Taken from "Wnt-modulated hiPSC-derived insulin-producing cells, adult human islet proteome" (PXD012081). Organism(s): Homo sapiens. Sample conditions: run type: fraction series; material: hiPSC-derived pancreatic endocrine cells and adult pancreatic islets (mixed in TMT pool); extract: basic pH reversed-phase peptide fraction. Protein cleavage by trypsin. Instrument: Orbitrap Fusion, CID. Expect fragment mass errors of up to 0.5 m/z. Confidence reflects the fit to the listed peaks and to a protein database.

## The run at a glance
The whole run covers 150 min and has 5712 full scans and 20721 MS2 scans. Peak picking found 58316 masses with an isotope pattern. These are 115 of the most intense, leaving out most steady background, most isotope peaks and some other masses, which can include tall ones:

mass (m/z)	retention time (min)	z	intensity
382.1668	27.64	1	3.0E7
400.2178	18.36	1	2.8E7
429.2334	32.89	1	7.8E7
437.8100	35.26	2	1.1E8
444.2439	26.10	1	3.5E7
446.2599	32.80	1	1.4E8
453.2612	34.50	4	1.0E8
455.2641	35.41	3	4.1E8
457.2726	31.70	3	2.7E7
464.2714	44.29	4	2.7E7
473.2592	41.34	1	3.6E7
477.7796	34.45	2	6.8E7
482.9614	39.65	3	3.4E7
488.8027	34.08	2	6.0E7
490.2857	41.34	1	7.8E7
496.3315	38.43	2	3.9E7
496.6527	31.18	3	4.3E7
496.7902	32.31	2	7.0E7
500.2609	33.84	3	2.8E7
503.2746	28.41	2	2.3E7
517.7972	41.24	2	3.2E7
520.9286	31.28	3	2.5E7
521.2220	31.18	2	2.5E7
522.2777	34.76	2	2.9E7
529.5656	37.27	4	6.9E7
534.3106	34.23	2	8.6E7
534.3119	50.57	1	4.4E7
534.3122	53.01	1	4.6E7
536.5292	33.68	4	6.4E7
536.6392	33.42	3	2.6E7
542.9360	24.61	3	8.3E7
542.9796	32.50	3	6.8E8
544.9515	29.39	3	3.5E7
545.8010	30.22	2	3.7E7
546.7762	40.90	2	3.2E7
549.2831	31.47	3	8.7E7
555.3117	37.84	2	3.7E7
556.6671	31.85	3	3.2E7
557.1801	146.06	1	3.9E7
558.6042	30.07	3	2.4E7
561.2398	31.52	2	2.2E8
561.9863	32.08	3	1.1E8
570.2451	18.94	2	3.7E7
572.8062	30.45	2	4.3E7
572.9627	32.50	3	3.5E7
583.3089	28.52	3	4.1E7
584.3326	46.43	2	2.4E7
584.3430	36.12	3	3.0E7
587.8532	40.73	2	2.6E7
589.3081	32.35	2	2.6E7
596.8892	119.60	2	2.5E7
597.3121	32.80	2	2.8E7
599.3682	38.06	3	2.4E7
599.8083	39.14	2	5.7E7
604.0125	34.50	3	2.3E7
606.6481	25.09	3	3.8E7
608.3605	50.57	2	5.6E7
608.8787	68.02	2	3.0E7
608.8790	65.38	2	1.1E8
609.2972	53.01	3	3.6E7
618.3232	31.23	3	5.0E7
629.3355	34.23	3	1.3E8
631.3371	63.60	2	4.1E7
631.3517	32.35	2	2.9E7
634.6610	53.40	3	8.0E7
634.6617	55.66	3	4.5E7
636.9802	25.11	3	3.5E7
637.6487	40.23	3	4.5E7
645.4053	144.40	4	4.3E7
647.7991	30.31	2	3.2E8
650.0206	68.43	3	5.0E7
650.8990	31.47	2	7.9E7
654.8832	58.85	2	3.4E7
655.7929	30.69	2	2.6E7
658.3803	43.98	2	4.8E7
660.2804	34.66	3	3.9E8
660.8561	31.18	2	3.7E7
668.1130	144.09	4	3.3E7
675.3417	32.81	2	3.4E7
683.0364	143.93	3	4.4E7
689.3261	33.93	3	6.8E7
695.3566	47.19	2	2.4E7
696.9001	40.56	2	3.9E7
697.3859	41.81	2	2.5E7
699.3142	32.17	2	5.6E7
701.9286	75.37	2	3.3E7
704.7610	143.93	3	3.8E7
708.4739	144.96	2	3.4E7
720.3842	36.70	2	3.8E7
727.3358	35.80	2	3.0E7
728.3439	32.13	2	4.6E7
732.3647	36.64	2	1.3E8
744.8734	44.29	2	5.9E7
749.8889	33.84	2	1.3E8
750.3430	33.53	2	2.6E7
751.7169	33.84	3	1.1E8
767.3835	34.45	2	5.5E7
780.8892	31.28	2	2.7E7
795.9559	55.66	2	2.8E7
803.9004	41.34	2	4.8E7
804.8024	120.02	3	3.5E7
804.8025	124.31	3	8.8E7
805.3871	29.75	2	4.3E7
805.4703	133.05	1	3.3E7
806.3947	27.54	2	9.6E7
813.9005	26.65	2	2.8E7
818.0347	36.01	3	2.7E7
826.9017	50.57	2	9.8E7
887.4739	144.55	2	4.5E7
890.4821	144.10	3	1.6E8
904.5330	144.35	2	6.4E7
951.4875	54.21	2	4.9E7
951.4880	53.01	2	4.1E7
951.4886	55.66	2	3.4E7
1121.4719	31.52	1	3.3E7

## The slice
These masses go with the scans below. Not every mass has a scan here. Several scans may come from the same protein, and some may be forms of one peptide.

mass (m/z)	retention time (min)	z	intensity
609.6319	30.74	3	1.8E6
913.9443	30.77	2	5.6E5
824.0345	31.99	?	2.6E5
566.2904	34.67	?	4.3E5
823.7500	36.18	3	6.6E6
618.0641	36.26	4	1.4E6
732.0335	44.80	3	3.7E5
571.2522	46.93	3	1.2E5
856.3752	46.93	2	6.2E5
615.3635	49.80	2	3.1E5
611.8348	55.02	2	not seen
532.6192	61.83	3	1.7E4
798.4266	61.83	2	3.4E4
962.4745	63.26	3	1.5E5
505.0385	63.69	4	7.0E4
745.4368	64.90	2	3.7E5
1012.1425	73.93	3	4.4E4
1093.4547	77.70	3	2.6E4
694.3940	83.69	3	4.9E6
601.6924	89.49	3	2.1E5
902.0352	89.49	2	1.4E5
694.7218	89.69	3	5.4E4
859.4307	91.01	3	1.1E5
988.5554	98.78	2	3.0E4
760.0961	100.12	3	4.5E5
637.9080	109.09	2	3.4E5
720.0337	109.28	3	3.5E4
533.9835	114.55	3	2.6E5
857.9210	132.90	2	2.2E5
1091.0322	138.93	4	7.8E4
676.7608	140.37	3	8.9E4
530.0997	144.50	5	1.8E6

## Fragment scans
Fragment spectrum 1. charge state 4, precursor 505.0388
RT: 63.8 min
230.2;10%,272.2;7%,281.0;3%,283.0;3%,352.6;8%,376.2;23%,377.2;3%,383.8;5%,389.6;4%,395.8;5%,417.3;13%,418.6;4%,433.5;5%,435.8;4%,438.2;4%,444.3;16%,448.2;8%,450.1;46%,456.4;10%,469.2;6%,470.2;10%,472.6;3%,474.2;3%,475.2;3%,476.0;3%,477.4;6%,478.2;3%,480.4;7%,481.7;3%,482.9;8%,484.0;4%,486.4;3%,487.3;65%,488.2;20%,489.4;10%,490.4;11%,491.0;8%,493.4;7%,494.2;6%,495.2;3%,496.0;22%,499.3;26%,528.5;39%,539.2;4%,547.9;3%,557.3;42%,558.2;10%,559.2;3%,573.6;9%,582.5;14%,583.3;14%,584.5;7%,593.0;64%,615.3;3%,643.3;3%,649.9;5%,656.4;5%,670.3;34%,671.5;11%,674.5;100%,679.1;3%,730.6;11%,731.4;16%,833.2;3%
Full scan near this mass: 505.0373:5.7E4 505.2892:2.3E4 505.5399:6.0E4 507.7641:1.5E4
Ion assignments: {"272.2": "y2 +PR", "528.5": "y6^2+", "593.0": "y7^2+ +E", "674.5": "y8^2+ +Y", "450.1": "y8^3+", "731.4": "y9^2+ +L", "444.3": "b2 +[TMT6plex]-TL", "557.3": "b3 +L", "670.3": "b4 +L", "417.3": "b5^2+ +Y", "558.2": "b3 isotope", "671.5": "b4 isotope"}
Sequences that fit: {"[TMT6plex]-TLLLYEC[Carbamidomethyl]EK[TMT6plex]HPR": "99%"}
From: Protein mab-21-like 2 (MAB21L2, Q9Y586)

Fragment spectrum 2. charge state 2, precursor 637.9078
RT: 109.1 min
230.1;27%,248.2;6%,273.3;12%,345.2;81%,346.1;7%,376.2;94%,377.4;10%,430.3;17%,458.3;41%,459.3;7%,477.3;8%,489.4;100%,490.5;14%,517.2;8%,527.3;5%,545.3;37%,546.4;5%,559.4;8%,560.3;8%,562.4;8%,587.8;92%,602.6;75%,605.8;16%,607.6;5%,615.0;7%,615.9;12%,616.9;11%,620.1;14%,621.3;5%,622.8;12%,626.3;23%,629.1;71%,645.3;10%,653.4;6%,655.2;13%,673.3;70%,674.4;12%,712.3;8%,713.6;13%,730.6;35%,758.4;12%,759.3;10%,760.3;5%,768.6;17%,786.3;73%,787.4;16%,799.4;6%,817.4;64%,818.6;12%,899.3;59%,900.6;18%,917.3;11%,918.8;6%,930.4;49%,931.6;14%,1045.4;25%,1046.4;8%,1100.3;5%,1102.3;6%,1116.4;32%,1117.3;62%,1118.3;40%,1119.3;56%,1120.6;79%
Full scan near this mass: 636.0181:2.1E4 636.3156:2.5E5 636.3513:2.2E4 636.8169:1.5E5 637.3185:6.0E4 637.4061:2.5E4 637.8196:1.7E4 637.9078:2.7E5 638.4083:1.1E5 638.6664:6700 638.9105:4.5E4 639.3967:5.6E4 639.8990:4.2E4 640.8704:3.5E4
Ion assignments: {"376.2": "y1 +K[TMT6plex]", "489.4": "y2 +L", "602.6": "y3 +I", "730.6": "y4 +Q", "817.4": "y5 +S", "930.4": "y6 +L", "345.2": "b1 +[TMT6plex]-D", "458.3": "b2 +L", "545.3": "b3 +S", "673.3": "b4 +Q", "786.3": "b5 +I", "899.3": "b6 +L", "799.4": "y5-H2O", "527.3": "b3-H2O", "655.2": "b4-H2O", "430.3": "a2", "517.2": "a3", "629.1": "precursor-H2O^2+", "377.4": "y1 isotope", "459.3": "b2 isotope", "490.5": "y2 isotope", "546.4": "b3 isotope", "674.4": "b4 isotope", "787.4": "b5 isotope", "818.6": "y5 isotope", "931.6": "y6 isotope"}
Sequences that fit: {"[TMT6plex]-DLSQILK[TMT6plex]": "99%"}
From: Syntaxin-binding protein 2 (STXBP2, Q15833) (or a close relative)

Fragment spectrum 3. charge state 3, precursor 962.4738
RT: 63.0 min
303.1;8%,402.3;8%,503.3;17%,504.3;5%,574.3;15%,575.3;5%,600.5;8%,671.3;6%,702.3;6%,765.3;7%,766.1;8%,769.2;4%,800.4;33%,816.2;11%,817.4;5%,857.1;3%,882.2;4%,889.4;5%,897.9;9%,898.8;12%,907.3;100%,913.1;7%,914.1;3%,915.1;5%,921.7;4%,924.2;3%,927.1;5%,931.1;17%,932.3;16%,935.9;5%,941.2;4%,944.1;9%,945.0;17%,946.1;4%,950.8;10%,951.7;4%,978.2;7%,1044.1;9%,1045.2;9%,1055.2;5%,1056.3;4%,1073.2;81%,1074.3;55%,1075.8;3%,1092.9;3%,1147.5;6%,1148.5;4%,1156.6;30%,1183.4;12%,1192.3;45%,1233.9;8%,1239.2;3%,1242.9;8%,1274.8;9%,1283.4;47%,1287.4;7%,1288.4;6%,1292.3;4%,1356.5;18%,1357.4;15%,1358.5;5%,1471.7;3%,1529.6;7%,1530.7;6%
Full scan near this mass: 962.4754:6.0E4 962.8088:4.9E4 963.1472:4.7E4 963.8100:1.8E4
Ion assignments: {"303.1": "y2 +QR", "402.3": "y3 +V", "503.3": "y4 +T", "574.3": "y5 +A", "702.3": "y6 +Q", "816.2": "y7 +N", "931.1": "y8 +D", "1044.1": "y9 +L", "1287.4": "y11 +DQ", "1529.6": "y13 +NQ", "765.3": "y13^2+", "907.3": "y16^2+ +PSV", "671.3": "b4", "944.1": "b7 +EGS", "1073.2": "b8 +E", "1356.5": "b11 +PSV", "1156.6": "b19^2+", "1192.3": "b20^2+ +A", "1242.9": "b21^2+ +T", "897.9": "y16-H2O^2+", "1147.5": "b19-H2O^2+", "1283.4": "b22-H2O^2+", "1183.4": "b20-H2O^2+ or b20-NH3^2+", "1233.9": "b21-H2O^2+ or b21-NH3^2+", "504.3": "y4 isotope", "575.3": "y5 isotope", "817.4": "y7 isotope", "1074.3": "b8 isotope", "1288.4": "y11 isotope", "1357.4": "b11 isotope", "1530.7": "y13 isotope"}
Sequences that fit: {"[TMT6plex]-ELQAEGSEPSVNQDQLDNQATVQR": "99%"}
From: Guanine nucleotide exchange factor DBS (MCF2L, O15068)

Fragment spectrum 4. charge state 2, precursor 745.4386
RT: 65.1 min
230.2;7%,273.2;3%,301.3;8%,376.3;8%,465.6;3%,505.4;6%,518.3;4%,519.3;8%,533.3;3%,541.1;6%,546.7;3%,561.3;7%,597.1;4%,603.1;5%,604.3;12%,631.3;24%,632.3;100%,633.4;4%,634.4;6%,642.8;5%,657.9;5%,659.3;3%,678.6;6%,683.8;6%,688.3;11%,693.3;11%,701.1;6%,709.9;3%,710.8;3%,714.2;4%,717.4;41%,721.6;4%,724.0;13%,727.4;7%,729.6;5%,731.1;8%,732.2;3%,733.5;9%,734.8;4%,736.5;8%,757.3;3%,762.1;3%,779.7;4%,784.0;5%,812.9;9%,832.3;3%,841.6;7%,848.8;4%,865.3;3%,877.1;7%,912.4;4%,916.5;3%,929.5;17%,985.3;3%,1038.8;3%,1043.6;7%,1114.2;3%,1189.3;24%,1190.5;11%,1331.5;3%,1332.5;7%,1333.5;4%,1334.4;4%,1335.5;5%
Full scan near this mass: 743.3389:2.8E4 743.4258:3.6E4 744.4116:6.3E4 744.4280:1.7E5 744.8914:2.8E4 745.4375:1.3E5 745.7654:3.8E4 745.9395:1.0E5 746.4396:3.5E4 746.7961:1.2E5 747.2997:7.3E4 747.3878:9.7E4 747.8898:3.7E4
Ion assignments: {"376.3": "y1 +K[TMT6plex]", "505.4": "y2 +E", "634.4": "y3 +E", "733.5": "y4 +V", "929.5": "y6 +PV", "301.3": "b1 +[TMT6plex]-A", "561.3": "b3 +PY", "757.3": "b5 +PV", "273.2": "a1", "533.3": "a3", "736.5": "precursor-H2O^2+"}
Sequences that fit: {"[TMT6plex]-APYPVVEEK[TMT6plex]": "99%"}
From: F-box/WD repeat-containing protein 9 (FBXW9, Q5XUX1)

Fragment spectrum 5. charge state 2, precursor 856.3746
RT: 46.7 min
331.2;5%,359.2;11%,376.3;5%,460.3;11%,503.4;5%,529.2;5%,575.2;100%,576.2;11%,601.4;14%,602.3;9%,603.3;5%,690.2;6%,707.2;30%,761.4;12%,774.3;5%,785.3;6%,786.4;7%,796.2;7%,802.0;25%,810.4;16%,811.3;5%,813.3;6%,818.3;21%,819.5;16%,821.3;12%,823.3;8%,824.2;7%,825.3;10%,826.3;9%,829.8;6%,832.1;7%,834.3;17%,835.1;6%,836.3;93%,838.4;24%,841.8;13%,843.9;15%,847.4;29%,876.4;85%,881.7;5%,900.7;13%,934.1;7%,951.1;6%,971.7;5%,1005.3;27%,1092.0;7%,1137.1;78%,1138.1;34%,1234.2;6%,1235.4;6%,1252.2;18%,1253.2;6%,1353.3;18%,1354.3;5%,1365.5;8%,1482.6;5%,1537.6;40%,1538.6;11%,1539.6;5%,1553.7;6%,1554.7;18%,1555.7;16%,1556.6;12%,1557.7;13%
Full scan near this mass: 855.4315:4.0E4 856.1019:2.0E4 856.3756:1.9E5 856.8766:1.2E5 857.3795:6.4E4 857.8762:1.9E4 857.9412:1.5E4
Ion assignments: {"707.2": "y6", "836.3": "y7 +E", "951.1": "y8 +D", "1137.1": "y9 +W", "1353.3": "y11 +TD", "359.2": "b1 +[TMT6plex]-E", "575.2": "b3 +TD", "761.4": "b4 +W", "876.4": "b5 +D", "1005.3": "b6 +E", "1365.5": "b9 +SC[Carbamidomethyl]L", "1537.6": "b11 +GD", "690.2": "y6-NH3", "818.3": "y7-H2O", "934.1": "y8-NH3", "331.2": "a1", "460.3": "y4 or b2", "1252.2": "y10 or b8", "847.4": "precursor-H2O^2+", "576.2": "b3 isotope", "1138.1": "y9 isotope", "1354.3": "y11 isotope", "1538.6": "b11 isotope"}
Sequences that fit: {"[TMT6plex]-ETDWDESC[Carbamidomethyl]LGDR": "99%"}
From: Protein mab-21-like 2 (MAB21L2, Q9Y586)

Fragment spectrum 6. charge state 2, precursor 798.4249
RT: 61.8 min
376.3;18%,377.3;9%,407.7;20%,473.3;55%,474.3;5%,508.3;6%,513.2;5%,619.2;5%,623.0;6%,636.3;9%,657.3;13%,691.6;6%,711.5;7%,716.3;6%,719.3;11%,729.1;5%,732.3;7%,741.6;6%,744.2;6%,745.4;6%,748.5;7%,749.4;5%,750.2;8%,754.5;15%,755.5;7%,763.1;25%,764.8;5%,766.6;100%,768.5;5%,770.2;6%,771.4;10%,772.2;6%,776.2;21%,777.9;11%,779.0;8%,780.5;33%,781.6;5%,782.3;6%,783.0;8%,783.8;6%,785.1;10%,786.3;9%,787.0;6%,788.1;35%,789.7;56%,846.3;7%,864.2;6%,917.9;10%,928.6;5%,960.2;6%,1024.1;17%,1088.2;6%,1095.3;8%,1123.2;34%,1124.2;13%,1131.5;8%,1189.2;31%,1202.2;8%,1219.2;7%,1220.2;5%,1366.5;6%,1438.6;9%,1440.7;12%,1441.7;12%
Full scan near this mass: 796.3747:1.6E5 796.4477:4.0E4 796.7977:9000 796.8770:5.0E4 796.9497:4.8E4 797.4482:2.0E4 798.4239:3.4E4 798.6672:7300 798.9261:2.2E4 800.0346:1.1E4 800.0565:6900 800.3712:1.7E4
Ion assignments: {"376.3": "y1 +K[TMT6plex]", "473.3": "y2 +P", "377.3": "b1 +[TMT6plex]-F", "508.3": "b2 +M", "636.3": "b3 +Q", "750.2": "b4 +N", "619.2": "b3-NH3", "789.7": "precursor-H2O^2+", "474.3": "y2 isotope"}
Sequences that fit: {"[TMT6plex]-FMQNNC[Carbamidomethyl]VPK[TMT6plex]": "99%"}
From: G2/mitotic-specific cyclin-B1 (CCNB1, P14635)

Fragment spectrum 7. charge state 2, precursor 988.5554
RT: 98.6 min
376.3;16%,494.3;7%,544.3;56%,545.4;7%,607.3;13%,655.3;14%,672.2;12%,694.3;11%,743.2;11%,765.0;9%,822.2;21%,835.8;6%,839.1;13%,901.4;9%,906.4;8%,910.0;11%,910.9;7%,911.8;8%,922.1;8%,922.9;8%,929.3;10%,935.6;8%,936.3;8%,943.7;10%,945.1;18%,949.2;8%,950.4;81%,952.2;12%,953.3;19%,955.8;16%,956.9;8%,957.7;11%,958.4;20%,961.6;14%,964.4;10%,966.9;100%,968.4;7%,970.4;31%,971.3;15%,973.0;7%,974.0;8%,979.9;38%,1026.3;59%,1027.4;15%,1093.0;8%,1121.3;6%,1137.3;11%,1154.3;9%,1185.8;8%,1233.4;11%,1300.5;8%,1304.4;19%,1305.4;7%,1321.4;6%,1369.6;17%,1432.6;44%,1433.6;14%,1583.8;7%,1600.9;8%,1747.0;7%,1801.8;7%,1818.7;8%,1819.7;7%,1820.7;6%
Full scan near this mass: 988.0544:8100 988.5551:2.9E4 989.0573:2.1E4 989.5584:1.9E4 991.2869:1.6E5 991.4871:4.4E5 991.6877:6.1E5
Ion assignments: {"376.3": "y1 +K[TMT6plex]", "544.3": "y3 +PA", "672.2": "y4 +Q", "743.2": "y5 +A", "929.3": "y6 +W", "1026.3": "y7 +P", "1154.3": "y8 +Q", "1369.6": "y10 +SQ", "494.3": "b2 +[TMT6plex]-YT", "607.3": "b3 +L", "694.3": "b4 +S", "822.2": "b5 +Q", "950.4": "b6 +Q", "1233.4": "b8 +PW", "1304.4": "b9 +A", "1432.6": "b10 +Q", "1600.9": "b12 +PA", "655.3": "y4-NH3", "545.4": "y3 isotope", "1027.4": "y7 isotope", "1305.4": "b9 isotope", "1433.6": "b10 isotope"}
Sequences that fit: {"[TMT6plex]-YTLSQQPWAQPAK[TMT6plex]": "99%"}
From: Conserved oligomeric Golgi complex subunit 3 (COG3, Q96JB2)

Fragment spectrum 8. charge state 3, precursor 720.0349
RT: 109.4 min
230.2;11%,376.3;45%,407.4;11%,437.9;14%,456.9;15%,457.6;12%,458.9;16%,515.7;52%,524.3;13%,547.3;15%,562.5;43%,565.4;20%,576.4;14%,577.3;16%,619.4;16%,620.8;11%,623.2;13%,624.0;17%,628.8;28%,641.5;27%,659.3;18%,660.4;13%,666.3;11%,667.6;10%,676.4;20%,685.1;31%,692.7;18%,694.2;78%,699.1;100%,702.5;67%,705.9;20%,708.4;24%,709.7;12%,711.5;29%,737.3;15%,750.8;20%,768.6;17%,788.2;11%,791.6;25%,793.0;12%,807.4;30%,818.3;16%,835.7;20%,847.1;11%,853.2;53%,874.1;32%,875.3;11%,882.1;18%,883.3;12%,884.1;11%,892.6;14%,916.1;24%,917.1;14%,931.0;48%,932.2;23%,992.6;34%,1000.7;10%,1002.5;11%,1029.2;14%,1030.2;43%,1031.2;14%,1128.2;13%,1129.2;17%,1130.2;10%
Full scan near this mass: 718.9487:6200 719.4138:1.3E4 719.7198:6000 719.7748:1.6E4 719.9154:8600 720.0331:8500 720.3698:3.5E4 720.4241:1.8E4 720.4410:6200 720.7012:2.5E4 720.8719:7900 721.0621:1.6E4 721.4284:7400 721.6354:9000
Ion assignments: {"623.2": "y5", "737.3": "y6 +N", "874.1": "y7 +H", "931.0": "y8 +G", "1030.2": "y9 +V", "515.7": "y9^2+", "1129.2": "y10 +V", "565.4": "y10^2+", "788.2": "b4", "916.1": "b5 +Q", "1029.2": "b6 +L", "1128.2": "b7 +V", "711.5": "b10^2+ +VGH", "768.6": "b11^2+ +N", "992.6": "b15^2+", "875.3": "y7 isotope", "917.1": "b5 isotope", "1031.2": "y9 isotope", "1130.2": "y10 isotope"}
Sequences that fit: {"[TMT6plex]-DWQEQLVVGHNVSFDR": "99%"}
From: DNA polymerase subunit gamma-1 (POLG, P54098)

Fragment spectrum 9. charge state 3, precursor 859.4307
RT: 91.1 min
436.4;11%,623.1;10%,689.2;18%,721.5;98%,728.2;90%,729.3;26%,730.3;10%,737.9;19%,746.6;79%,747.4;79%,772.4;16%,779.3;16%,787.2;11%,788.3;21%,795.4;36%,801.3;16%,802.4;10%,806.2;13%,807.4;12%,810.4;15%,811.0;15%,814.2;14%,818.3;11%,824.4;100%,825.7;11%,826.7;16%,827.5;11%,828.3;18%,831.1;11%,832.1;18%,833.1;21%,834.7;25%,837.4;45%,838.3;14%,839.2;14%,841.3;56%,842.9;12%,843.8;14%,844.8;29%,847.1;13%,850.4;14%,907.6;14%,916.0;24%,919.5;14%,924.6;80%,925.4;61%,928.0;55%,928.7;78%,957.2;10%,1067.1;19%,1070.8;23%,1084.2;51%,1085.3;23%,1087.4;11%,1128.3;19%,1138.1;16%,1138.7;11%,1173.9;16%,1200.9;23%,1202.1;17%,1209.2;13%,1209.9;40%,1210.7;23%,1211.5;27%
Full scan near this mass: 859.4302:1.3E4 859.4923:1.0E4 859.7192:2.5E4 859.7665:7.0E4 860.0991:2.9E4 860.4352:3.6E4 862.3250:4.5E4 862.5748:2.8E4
Ion assignments: {"728.2": "y5", "1084.2": "y8 +QLD", "814.2": "y11^2+ +K[TMT6plex]AD", "928.7": "y14^2+ +GGN", "1138.7": "y18^2+", "721.5": "b5", "746.6": "b11^2+", "811.0": "b12^2+ +Q", "1128.3": "b17^2+", "729.3": "y5 isotope", "1085.3": "y8 isotope"}
Sequences that fit: {"[TMT6plex]-ATGFDGGNK[TMT6plex]ADQLDYENFR": "99%"}
From: THO complex subunit 2 (THOC2, Q8NI27)

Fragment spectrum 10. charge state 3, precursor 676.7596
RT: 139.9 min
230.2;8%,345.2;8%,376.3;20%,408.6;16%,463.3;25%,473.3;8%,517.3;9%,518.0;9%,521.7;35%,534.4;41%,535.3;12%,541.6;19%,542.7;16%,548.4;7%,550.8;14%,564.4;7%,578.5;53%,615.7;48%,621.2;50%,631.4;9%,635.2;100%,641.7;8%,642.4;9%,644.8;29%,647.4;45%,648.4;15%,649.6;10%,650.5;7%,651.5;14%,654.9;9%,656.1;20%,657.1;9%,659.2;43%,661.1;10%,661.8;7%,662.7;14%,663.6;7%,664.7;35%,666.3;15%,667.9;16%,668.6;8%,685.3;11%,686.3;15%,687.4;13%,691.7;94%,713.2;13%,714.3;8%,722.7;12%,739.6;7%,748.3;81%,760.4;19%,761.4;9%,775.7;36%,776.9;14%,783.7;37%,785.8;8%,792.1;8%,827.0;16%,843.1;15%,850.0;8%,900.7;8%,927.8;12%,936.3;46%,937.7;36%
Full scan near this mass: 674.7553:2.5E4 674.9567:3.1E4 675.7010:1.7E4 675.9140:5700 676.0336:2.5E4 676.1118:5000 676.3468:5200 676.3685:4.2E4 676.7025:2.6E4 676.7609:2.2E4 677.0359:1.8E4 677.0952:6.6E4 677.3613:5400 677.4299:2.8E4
Ion assignments: {"376.3": "y1 +K[TMT6plex]", "463.3": "y2 +S", "534.4": "y3 +A", "647.4": "y4 +L", "760.4": "y5 +L", "345.2": "b1 +[TMT6plex]-D", "578.5": "b6^2+", "635.2": "b7^2+ +L", "691.7": "b8^2+ +L", "748.3": "b9^2+ +L", "783.7": "b10^2+ +A", "827.0": "b11^2+ +S", "517.3": "y3-NH3", "535.3": "y3 isotope", "648.4": "y4 isotope", "761.4": "y5 isotope"}
Sequences that fit: {"[TMT6plex]-DLK[TMT6plex]PENLLLASK[TMT6plex]": "99%"}
From: Calcium/calmodulin-dependent protein kinase type II subunit delta (CAMK2D, Q13557) (or a close relative)

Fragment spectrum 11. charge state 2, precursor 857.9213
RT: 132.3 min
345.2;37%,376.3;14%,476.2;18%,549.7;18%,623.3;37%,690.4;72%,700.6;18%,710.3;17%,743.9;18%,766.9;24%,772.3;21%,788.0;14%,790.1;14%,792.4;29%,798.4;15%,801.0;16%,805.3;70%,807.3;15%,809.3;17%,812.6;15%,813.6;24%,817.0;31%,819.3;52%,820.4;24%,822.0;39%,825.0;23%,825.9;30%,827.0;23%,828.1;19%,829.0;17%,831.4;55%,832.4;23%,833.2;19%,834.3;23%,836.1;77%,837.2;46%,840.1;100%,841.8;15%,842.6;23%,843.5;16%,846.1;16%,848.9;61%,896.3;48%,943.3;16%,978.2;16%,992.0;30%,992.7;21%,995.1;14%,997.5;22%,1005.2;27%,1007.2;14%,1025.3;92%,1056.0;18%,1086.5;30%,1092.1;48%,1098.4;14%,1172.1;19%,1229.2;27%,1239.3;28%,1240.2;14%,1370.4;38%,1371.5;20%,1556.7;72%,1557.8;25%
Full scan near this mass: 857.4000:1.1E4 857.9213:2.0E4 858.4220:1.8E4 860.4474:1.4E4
Ion assignments: {"690.4": "y6", "819.3": "y7 +E", "1005.2": "y9 +GE", "1092.1": "y10 +S", "1239.3": "y11 +F", "1370.4": "y12 +M", "345.2": "b1 +[TMT6plex]-D", "476.2": "b2 +M", "623.3": "b3 +F", "710.3": "b4 +S", "896.3": "b6 +GE", "1025.3": "b7 +E", "1229.2": "b9 +FG", "1007.2": "b7-H2O", "848.9": "precursor-H2O^2+", "820.4": "y7 isotope", "1240.2": "y11 isotope", "1371.5": "y12 isotope"}
Sequences that fit: {"[TMT6plex]-DMFSGEEFGPLTR": "99%"}
From: Serpin I2 (SERPINI2, O75830)

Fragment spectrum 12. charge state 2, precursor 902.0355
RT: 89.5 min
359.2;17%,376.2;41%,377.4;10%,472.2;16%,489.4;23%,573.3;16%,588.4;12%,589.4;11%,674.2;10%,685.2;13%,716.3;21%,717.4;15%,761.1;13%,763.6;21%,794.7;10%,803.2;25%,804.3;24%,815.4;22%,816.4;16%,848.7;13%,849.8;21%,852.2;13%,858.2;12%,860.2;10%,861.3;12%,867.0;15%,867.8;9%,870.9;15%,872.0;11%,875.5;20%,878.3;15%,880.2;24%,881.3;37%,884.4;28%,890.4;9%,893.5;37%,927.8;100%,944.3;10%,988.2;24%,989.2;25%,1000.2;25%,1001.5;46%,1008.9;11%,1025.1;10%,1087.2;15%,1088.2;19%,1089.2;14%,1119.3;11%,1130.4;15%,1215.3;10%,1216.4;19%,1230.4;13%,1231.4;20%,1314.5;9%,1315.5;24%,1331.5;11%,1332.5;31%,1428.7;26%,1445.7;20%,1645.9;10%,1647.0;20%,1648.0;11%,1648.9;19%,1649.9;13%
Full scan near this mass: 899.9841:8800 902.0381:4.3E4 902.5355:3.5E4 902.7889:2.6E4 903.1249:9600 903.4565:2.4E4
Ion assignments: {"376.2": "y1 +K[TMT6plex]", "489.4": "y2 +L", "588.4": "y3 +V", "716.3": "y4 +Q", "815.4": "y5 +V", "1000.2": "y7 +GQ", "1230.4": "y9 +TE", "1331.5": "y10 +T", "573.3": "b3 +[TMT6plex]-EIT", "674.2": "b4 +T", "803.2": "b5 +E", "860.2": "b6 +G", "988.2": "b7 +Q", "1087.2": "b8 +V", "1215.3": "b9 +Q", "1314.5": "b10 +V", "359.2": "b1 or y1-NH3"}
Sequences that fit: {"[TMT6plex]-EITTEGQVQVLK[TMT6plex]": "99%"}
From: Importin-11 (IPO11, Q9UI26)

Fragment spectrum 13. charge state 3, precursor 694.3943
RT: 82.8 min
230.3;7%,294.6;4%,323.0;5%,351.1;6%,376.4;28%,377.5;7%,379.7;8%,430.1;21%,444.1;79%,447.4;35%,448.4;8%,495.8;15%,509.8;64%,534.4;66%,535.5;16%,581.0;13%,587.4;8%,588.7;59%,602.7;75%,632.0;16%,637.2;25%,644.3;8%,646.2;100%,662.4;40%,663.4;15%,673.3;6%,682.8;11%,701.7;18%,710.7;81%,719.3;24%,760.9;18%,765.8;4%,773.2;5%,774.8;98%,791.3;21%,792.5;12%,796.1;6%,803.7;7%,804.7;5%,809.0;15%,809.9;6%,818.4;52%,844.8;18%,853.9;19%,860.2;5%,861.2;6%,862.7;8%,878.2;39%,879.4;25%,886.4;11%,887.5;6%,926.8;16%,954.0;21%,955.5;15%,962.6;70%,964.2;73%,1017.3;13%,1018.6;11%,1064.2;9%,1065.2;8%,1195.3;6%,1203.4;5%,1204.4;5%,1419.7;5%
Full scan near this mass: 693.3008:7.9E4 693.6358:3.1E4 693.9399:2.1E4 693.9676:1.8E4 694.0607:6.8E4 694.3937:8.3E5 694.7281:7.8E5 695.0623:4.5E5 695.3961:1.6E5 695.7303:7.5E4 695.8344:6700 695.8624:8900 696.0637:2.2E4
Ion assignments: {"376.4": "y1 +K[TMT6plex]", "447.4": "y2 +A", "534.4": "y3 +S", "662.4": "y4 +Q", "791.3": "y5 +E", "878.2": "y6 +S", "587.4": "b1 +[TMT6plex]-K[TMT6plex]", "294.6": "b1^2+", "351.1": "b2^2+ +L", "444.1": "b4^2+ +GE", "602.7": "b6^2+ +MW", "646.2": "b7^2+ +S", "1419.7": "b8 +E", "710.7": "b8^2+", "774.8": "b9^2+ +Q", "818.4": "b10^2+ +S", "853.9": "b11^2+ +A", "644.3": "y4-H2O", "637.2": "b7-H2O^2+", "701.7": "b8-H2O^2+", "809.0": "b10-H2O^2+", "844.8": "b11-H2O^2+", "377.5": "y1 isotope", "448.4": "y2 isotope", "535.5": "y3 isotope", "663.4": "y4 isotope", "792.5": "y5 isotope", "879.4": "y6 isotope"}
Sequences that fit: {"[TMT6plex]-K[TMT6plex]LGEMWSEQSAK[TMT6plex]": "99%"}
From: High mobility group protein B2 (HMGB2, P26583)

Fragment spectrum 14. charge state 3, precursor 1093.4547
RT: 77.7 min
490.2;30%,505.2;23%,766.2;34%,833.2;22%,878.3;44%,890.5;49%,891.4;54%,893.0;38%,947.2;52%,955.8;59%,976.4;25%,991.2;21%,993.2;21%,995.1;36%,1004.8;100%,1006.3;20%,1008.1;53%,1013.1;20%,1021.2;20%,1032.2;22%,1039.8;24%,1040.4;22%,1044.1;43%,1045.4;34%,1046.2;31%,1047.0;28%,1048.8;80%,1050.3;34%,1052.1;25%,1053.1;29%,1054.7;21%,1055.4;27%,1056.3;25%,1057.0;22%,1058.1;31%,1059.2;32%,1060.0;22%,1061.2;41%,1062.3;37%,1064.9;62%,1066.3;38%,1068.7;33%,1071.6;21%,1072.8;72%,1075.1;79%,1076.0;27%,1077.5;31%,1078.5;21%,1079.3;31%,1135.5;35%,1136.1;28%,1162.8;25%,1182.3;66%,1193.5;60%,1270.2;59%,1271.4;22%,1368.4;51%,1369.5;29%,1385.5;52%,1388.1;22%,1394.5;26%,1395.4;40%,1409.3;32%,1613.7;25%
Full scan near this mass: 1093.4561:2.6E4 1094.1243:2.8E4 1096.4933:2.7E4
Ion assignments: {"490.2": "y2 +NK[TMT6plex]", "893.0": "y5 +C[Carbamidomethyl]QD", "1008.1": "y6 +D", "1270.2": "y8 +FD", "1385.5": "y9 +D", "1613.7": "y11 +DI", "955.8": "y13^2+ +HC[Carbamidomethyl]", "1048.8": "y15^2+ +GE", "766.2": "b4", "1182.3": "b8", "1368.4": "b10 +GE", "833.2": "b12^2+ +HC[Carbamidomethyl]", "890.5": "b13^2+ +D", "947.2": "b14^2+ +I", "1004.8": "b15^2+ +D", "1136.1": "b17^2+ +FD", "1193.5": "b18^2+ +D", "1395.4": "b21^2+ +C[Carbamidomethyl]QD", "991.2": "y6-NH3", "1039.8": "y15-H2O^2+", "1271.4": "y8 isotope", "1369.5": "b10 isotope"}
Sequences that fit: {"[TMT6plex]-C[Carbamidomethyl]DC[Carbamidomethyl]TPGYVGEHC[Carbamidomethyl]DIDFDDC[Carbamidomethyl]QDNK[TMT6plex]": "99%"}
From: Slit homolog 2 protein (SLIT2, O94813)

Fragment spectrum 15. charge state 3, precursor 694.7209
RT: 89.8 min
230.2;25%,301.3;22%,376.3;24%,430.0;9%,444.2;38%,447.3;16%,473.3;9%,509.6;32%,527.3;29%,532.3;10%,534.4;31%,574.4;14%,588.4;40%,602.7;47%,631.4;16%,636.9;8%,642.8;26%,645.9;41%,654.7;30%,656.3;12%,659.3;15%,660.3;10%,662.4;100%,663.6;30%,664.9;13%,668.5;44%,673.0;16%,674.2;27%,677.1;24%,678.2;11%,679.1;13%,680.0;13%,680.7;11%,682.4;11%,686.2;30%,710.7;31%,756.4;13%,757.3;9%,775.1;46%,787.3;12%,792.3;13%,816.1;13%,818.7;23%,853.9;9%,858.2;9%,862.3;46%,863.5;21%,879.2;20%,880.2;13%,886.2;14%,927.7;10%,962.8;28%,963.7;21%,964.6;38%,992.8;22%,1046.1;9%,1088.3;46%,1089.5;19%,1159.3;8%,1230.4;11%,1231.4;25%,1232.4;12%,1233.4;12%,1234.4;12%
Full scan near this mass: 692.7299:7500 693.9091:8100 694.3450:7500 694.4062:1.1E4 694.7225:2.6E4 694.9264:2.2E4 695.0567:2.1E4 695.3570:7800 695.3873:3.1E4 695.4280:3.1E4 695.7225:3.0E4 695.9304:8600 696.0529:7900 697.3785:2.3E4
Compared with scan 13, the neutral mass is about 0.98 Da heavier. Recurring here: scan 13's b7^2+, b8^2+, b9^2+, b10^2+, b11^2+, y1, y2 and y3.
Ion assignments: {"376.3": "y1 +K[TMT6plex]", "447.3": "y2 +A", "534.4": "y3 +S", "792.3": "y5 +EQ[Deamidated]", "444.2": "b4^2+", "509.6": "b5^2+ +M", "602.7": "b6^2+ +W", "645.9": "b7^2+ +S", "710.7": "b8^2+ +E", "775.1": "b9^2+ +Q[Deamidated]", "818.7": "b10^2+ +S", "853.9": "b11^2+ +A", "636.9": "b7-H2O^2+"}
Sequences that fit: {"[TMT6plex]-K[TMT6plex]LGEMWSEQ[Deamidated]SAK[TMT6plex]": "95%"}
From: High mobility group protein B2 (HMGB2, P26583)

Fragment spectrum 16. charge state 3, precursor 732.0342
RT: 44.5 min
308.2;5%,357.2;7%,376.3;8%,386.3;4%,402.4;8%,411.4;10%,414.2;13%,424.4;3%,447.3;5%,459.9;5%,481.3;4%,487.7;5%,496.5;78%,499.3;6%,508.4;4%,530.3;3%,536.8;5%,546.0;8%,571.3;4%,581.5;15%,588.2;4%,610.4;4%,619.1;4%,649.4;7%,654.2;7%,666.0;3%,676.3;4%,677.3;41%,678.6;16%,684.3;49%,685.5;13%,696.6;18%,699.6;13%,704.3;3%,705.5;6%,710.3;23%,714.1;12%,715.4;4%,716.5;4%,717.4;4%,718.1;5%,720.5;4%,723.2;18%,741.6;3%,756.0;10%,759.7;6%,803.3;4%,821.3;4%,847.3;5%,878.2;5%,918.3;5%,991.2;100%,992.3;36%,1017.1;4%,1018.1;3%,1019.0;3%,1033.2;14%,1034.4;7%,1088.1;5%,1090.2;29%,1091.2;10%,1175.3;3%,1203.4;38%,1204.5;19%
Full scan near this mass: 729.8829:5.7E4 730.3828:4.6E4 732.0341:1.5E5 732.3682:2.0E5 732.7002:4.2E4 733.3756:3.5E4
Ion assignments: {"684.3": "y7", "821.3": "y8 +H", "411.4": "y8^2+", "878.2": "y9 +G", "991.2": "y10 +P[Oxidation]", "496.5": "y10^2+", "581.5": "y12^2+ +GI", "677.3": "b5", "847.3": "b7 +P[Oxidation]G", "918.3": "b8 +A", "1033.2": "b9 +D", "1090.2": "b10 +G", "546.0": "b10^2+", "1203.4": "b11 +I", "756.0": "b14^2+ +P[Oxidation]GH", "678.6": "b13-H2O^2+ or b13-NH3^2+", "685.5": "y7 isotope", "992.3": "y10 isotope", "1034.4": "b9 isotope", "1091.2": "b10 isotope", "1204.5": "b11 isotope"}
Sequences that fit: {"[TMT6plex]-GVSGFP[Oxidation]GADGIP[Oxidation]GHP[Oxidation]GQGGPR": "70%"}
From: Collagen alpha-2(IV) chain (COL4A2, P08572), if the peptide is right

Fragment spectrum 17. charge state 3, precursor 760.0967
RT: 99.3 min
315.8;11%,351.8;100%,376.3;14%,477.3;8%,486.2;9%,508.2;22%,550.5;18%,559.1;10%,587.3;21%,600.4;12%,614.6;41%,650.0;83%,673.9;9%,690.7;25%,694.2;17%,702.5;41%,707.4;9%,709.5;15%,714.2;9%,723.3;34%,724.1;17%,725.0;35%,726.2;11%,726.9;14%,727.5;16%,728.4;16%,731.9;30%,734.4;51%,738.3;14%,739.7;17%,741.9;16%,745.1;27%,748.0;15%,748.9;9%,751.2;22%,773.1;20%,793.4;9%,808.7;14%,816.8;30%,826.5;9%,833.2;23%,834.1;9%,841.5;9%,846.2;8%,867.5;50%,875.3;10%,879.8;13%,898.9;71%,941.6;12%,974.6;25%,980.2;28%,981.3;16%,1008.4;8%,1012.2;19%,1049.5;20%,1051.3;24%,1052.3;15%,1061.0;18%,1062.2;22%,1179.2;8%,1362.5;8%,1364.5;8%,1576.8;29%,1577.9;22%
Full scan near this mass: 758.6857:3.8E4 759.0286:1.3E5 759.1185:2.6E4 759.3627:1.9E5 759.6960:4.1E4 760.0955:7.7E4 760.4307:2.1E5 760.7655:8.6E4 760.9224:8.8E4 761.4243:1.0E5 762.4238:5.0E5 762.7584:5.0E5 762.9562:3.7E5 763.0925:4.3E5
Ion assignments: {"734.4": "y6", "833.2": "y7 +V", "1576.8": "y14", "702.5": "b2 +[TMT6plex]-K[TMT6plex]D", "351.8": "b2^2+", "486.2": "b5^2+ +PAT", "550.5": "b6^2+ +Q", "614.6": "b7^2+ +Q", "650.0": "b8^2+ +A", "723.3": "b9^2+ +F", "773.1": "b10^2+ +V", "875.3": "b12^2+ +FG", "587.3": "y5 or b1", "846.2": "y15^2+ or b11^2+", "834.1": "y7 isotope", "1577.9": "y14 isotope"}
Sequences that fit: {"[TMT6plex]-K[TMT6plex]DPATQQAFVFGQNLR": "99%"}
From: Ran-binding protein 3 (RANBP3, Q9H6Z4)

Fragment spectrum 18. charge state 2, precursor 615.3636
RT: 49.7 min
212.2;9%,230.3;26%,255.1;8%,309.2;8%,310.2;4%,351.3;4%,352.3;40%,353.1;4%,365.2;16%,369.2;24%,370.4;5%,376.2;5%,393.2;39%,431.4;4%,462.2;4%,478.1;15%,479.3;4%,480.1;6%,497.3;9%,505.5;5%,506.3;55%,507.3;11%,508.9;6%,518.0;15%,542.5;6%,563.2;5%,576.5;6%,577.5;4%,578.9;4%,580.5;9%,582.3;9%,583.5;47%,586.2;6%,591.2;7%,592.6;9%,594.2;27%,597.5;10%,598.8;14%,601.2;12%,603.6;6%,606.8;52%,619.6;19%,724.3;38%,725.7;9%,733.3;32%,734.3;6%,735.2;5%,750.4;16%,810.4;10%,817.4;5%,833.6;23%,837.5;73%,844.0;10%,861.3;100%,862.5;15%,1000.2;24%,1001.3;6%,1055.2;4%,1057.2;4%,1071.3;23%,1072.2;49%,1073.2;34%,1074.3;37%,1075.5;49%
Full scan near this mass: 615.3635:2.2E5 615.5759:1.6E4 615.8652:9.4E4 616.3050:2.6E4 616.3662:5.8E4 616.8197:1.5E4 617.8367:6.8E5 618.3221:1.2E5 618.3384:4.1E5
Ion assignments: {"369.2": "y3 +PPR", "497.3": "y4 +Q", "724.3": "y6 +LN", "837.5": "y7 +L", "393.2": "b1 +[TMT6plex]-Y", "506.3": "b2 +L", "733.3": "b4 +LN", "255.1": "y2-NH3", "351.3": "y3-H2O", "365.2": "a1", "606.8": "precursor-H2O^2+", "507.3": "b2 isotope", "734.3": "b4 isotope"}
Sequences that fit: {"[TMT6plex]-YLLNQPPR": "99%"}
From: Long-chain fatty acid transport protein 4 (SLC27A4, Q6P1M0)

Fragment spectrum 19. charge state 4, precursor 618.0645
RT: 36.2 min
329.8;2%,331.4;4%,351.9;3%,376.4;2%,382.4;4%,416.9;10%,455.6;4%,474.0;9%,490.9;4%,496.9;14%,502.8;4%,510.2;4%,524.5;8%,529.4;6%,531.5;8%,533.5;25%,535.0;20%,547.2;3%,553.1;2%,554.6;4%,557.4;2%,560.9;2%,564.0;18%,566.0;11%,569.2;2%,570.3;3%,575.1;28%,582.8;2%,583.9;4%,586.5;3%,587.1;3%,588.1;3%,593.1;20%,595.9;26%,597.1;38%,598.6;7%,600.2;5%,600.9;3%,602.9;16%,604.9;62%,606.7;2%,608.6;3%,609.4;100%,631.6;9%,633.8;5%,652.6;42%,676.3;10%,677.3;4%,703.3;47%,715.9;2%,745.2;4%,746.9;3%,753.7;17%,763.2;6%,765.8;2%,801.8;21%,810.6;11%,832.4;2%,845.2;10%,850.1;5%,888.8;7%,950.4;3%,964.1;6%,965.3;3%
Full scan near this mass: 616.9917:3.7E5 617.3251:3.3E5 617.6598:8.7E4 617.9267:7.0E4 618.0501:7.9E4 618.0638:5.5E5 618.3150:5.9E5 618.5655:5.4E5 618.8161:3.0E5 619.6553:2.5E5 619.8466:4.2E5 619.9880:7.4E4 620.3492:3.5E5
Ion assignments: {"474.0": "y6^2+", "531.5": "y7^2+ +D", "595.9": "y8^2+ +E", "652.6": "y9^2+ +I", "703.3": "y10^2+ +T", "810.6": "y12^2+ +NT", "547.2": "b3 +[TMT6plex]-EST", "676.3": "b4 +E", "533.5": "b8^2+", "832.4": "b6-H2O", "631.6": "b10-H2O^2+", "753.7": "y11^2+ or b12-H2O^2+", "677.3": "b4 isotope"}
Sequences that fit: {"[TMT6plex]-ESTESSNTTIEDEDVK[TMT6plex]AR": "99%"}
From: Calcium/calmodulin-dependent protein kinase type II subunit delta (CAMK2D, Q13557)

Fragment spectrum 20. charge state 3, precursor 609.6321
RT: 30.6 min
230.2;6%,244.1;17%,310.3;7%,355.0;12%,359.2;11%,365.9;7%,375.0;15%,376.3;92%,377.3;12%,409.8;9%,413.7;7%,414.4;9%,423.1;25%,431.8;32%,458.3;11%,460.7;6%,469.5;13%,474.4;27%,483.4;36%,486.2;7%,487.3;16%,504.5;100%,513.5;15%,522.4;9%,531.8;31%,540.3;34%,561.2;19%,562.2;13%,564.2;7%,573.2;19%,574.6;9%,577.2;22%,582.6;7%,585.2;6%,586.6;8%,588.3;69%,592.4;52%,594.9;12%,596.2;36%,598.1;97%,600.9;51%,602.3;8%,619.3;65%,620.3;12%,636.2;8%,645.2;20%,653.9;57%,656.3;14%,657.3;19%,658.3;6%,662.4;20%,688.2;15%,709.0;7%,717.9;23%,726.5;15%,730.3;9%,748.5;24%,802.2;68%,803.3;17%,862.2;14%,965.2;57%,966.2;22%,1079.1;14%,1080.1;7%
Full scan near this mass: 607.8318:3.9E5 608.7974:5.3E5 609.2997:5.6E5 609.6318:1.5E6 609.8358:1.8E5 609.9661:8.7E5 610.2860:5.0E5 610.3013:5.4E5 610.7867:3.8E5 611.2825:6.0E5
Ion assignments: {"376.3": "y1 +K[TMT6plex]", "504.5": "y2 +Q", "619.3": "y3 +D", "310.3": "y3^2+", "748.5": "y4 +E", "375.0": "y4^2+", "862.2": "y5 +N", "431.8": "y5^2+", "513.5": "y6^2+ +Y", "359.2": "b1 +[TMT6plex]-E", "458.3": "b2 +V", "573.2": "b3 +D", "688.2": "b4 +D", "802.2": "b5 +N", "483.4": "b6^2+ +Y", "540.3": "b7^2+ +N", "662.4": "b9^2+ +ED", "486.2": "y2-H2O", "487.3": "y2-NH3", "602.3": "y3-NH3", "730.3": "y4-H2O", "474.4": "b6-H2O^2+", "377.3": "y1 isotope", "620.3": "y3 isotope", "803.3": "b5 isotope"}
Sequences that fit: {"[TMT6plex]-EVDDNYNEDQK[TMT6plex]": "99%"}
From: Protein NDNF (NDNF, Q8TB73)

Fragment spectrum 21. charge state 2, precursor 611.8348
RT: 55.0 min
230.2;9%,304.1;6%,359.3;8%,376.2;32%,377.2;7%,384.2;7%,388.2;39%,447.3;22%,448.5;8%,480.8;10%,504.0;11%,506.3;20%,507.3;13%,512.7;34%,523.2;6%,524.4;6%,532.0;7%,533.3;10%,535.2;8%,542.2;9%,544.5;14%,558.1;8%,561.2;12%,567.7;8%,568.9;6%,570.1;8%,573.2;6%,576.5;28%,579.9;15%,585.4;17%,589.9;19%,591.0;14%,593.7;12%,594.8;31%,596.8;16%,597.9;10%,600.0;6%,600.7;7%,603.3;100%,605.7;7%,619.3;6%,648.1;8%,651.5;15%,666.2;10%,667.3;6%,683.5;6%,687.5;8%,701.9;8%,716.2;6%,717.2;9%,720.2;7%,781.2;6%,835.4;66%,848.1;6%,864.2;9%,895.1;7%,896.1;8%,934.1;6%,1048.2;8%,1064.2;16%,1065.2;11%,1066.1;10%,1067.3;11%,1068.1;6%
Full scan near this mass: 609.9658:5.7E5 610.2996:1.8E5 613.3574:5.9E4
Ion assignments: {"388.2": "y3 +VNR", "717.2": "y6 +LTD", "864.2": "y7 +F", "506.3": "b2 +[TMT6plex]-EF", "619.3": "b3 +L", "720.2": "b4 +T", "835.4": "b5 +D"}
Sequences that fit: {"[TMT6plex]-EFLTDVNR": "80%", "[TMT6plex]-FEISEVNR": "5%"}
From: Lysosomal-trafficking regulator (LYST, Q99698), if the peptide is right

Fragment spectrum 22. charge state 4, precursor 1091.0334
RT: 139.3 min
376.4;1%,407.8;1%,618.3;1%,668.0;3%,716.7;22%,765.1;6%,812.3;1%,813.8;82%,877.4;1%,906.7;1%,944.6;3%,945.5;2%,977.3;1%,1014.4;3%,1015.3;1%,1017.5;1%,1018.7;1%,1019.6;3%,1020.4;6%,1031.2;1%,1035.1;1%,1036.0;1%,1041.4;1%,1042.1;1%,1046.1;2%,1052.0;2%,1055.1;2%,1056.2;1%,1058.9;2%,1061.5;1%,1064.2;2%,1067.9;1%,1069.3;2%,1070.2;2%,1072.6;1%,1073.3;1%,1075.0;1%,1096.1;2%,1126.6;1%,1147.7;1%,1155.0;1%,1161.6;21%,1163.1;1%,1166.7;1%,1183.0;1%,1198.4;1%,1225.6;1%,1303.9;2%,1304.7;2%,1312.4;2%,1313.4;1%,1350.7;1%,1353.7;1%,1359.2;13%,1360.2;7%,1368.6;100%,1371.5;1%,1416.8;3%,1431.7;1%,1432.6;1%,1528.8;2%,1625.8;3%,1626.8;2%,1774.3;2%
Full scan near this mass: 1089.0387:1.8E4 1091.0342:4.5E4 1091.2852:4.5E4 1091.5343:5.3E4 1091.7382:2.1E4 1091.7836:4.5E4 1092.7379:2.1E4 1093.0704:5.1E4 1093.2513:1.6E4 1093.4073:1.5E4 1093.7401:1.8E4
Ion assignments: {"668.0": "y9^2+", "716.7": "y10^2+ +P", "1528.8": "y11 +P", "765.1": "y11^2+", "1625.8": "y12 +P", "813.8": "y12^2+", "1020.4": "y16^2+", "1055.1": "y26^3+", "1312.4": "b11", "1014.4": "b18^2+", "1161.6": "b20^2+ +YM", "1416.8": "b25^2+", "1359.2": "b24-H2O^2+", "1313.4": "b11 isotope", "1626.8": "y12 isotope"}
Sequences that fit: {"[TMT6plex]-AAEAAASAYYNPGNPHNVYMPTSQPPPPPYYPPEDK[TMT6plex] at M+1": "70%", "[TMT6plex]-AAEAAASAYYNPGNPHNVYMPTSQ[Deamidated]PPPPPYYPPEDK[TMT6plex]": "5%"}
From: WW domain-binding protein 2 (WBP2, Q969T9), if the peptide is right

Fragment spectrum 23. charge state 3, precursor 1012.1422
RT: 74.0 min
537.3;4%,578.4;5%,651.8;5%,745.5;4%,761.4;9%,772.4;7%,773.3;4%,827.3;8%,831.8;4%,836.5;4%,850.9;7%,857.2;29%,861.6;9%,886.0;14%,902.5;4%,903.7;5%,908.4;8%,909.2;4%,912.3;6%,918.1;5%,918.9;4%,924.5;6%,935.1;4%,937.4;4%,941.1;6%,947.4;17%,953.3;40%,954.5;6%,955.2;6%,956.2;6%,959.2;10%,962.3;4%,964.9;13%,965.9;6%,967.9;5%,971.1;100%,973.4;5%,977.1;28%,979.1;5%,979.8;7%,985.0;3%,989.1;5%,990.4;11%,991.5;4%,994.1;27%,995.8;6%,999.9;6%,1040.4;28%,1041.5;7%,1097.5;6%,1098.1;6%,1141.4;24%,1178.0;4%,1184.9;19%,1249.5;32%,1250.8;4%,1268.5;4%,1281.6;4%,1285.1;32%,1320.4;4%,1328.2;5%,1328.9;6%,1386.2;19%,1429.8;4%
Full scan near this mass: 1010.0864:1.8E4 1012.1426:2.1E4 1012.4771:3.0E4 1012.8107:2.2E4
Ion assignments: {"537.3": "y6", "1040.4": "b15^2+", "1098.1": "b16^2+ +D", "1141.4": "b17^2+ +S", "1184.9": "b18^2+ +S", "1249.5": "b19^2+ +E", "1285.1": "b20^2+ +A", "1328.9": "b21^2+ +S", "1386.2": "b22^2+ +D", "1429.8": "b23^2+ +S", "937.4": "y10-H2O"}
Sequences that fit: {"[TMT6plex]-DLSEVSETTESTDVK[TMT6plex]DSSEASDSAS": "99%"}
From: N-alpha-acetyltransferase 10 (NAA10, P41227)

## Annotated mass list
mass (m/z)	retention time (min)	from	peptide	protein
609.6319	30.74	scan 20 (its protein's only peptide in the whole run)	[TMT6plex]-EVDDNYNEDQK[TMT6plex]	NDNF (rests on one peptide)
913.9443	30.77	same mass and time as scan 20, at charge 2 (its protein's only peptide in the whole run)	[TMT6plex]-EVDDNYNEDQK[TMT6plex]	NDNF (rests on one peptide)
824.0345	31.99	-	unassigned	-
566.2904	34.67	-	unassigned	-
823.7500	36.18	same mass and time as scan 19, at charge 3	[TMT6plex]-ESTESSNTTIEDEDVK[TMT6plex]AR	CAMK2D
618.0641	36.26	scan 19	[TMT6plex]-ESTESSNTTIEDEDVK[TMT6plex]AR	CAMK2D
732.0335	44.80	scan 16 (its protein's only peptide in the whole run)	[TMT6plex]-GVSGFP[Oxidation]GADGIP[Oxidation]GHP[Oxidation]GQGGPR (uncertain)	COL4A2, if the peptide is right (rests on one peptide)
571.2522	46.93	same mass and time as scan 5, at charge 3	[TMT6plex]-ETDWDESC[Carbamidomethyl]LGDR	MAB21L2
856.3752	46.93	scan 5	[TMT6plex]-ETDWDESC[Carbamidomethyl]LGDR	MAB21L2
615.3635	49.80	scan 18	[TMT6plex]-YLLNQPPR	SLC27A4
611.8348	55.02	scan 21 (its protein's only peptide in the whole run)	[TMT6plex]-EFLTDVNR (uncertain)	LYST, if the peptide is right (rests on one peptide)
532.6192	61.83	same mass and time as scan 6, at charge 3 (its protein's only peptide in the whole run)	[TMT6plex]-FMQNNC[Carbamidomethyl]VPK[TMT6plex]	CCNB1 (rests on one peptide)
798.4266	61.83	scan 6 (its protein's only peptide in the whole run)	[TMT6plex]-FMQNNC[Carbamidomethyl]VPK[TMT6plex]	CCNB1 (rests on one peptide)
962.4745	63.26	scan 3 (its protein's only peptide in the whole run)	[TMT6plex]-ELQAEGSEPSVNQDQLDNQATVQR	MCF2L (rests on one peptide)
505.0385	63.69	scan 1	[TMT6plex]-TLLLYEC[Carbamidomethyl]EK[TMT6plex]HPR	MAB21L2
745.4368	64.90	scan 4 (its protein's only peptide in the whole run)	[TMT6plex]-APYPVVEEK[TMT6plex]	FBXW9 (rests on one peptide)
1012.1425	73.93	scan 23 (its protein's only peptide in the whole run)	[TMT6plex]-DLSEVSETTESTDVK[TMT6plex]DSSEASDSAS	NAA10 (rests on one peptide)
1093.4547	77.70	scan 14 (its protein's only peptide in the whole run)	[TMT6plex]-C[Carbamidomethyl]DC[Carbamidomethyl]TPGYVGEHC[Carbamidomethyl]DIDFDDC[Carbamidomethyl]QDNK[TMT6plex]	SLIT2 (rests on one peptide)
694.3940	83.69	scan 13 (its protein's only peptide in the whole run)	[TMT6plex]-K[TMT6plex]LGEMWSEQSAK[TMT6plex]	HMGB2 (rests on one peptide)
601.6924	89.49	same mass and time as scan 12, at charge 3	[TMT6plex]-EITTEGQVQVLK[TMT6plex]	IPO11
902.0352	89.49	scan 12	[TMT6plex]-EITTEGQVQVLK[TMT6plex]	IPO11
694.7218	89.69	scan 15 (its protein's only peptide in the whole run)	[TMT6plex]-K[TMT6plex]LGEMWSEQ[Deamidated]SAK[TMT6plex]	HMGB2 (rests on one peptide)
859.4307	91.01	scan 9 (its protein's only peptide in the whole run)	[TMT6plex]-ATGFDGGNK[TMT6plex]ADQLDYENFR	THOC2 (rests on one peptide)
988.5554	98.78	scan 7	[TMT6plex]-YTLSQQPWAQPAK[TMT6plex]	COG3
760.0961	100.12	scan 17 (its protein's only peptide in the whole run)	[TMT6plex]-K[TMT6plex]DPATQQAFVFGQNLR	RANBP3 (rests on one peptide)
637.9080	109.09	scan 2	[TMT6plex]-DLSQILK[TMT6plex]	STXBP2 (or a close relative)
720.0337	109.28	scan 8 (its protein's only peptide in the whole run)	[TMT6plex]-DWQEQLVVGHNVSFDR	POLG (rests on one peptide)
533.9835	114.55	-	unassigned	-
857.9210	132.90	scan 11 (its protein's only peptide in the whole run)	[TMT6plex]-DMFSGEEFGPLTR	SERPINI2 (rests on one peptide)
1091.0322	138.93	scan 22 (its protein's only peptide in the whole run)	[TMT6plex]-AAEAAASAYYNPGNPHNVYMPTSQPPPPPYYPPEDK[TMT6plex] at M+1 (uncertain)	WBP2, if the peptide is right (rests on one peptide)
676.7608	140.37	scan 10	[TMT6plex]-DLK[TMT6plex]PENLLLASK[TMT6plex]	CAMK2D (or a close relative)
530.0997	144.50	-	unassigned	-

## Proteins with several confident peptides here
- Scans 1 and 5: 2 peptides of Protein mab-21-like 2 (MAB21L2, Q9Y586). These scans cover residues 276-299 of its 359 residues.
- Scans 10 and 19: 2 peptides of Calcium/calmodulin-dependent protein kinase type II subunit delta (CAMK2D, Q13557). These scans cover residues 136-147 and 329-346 of its 499 residues. 1 of the peptides could also come from a close relative.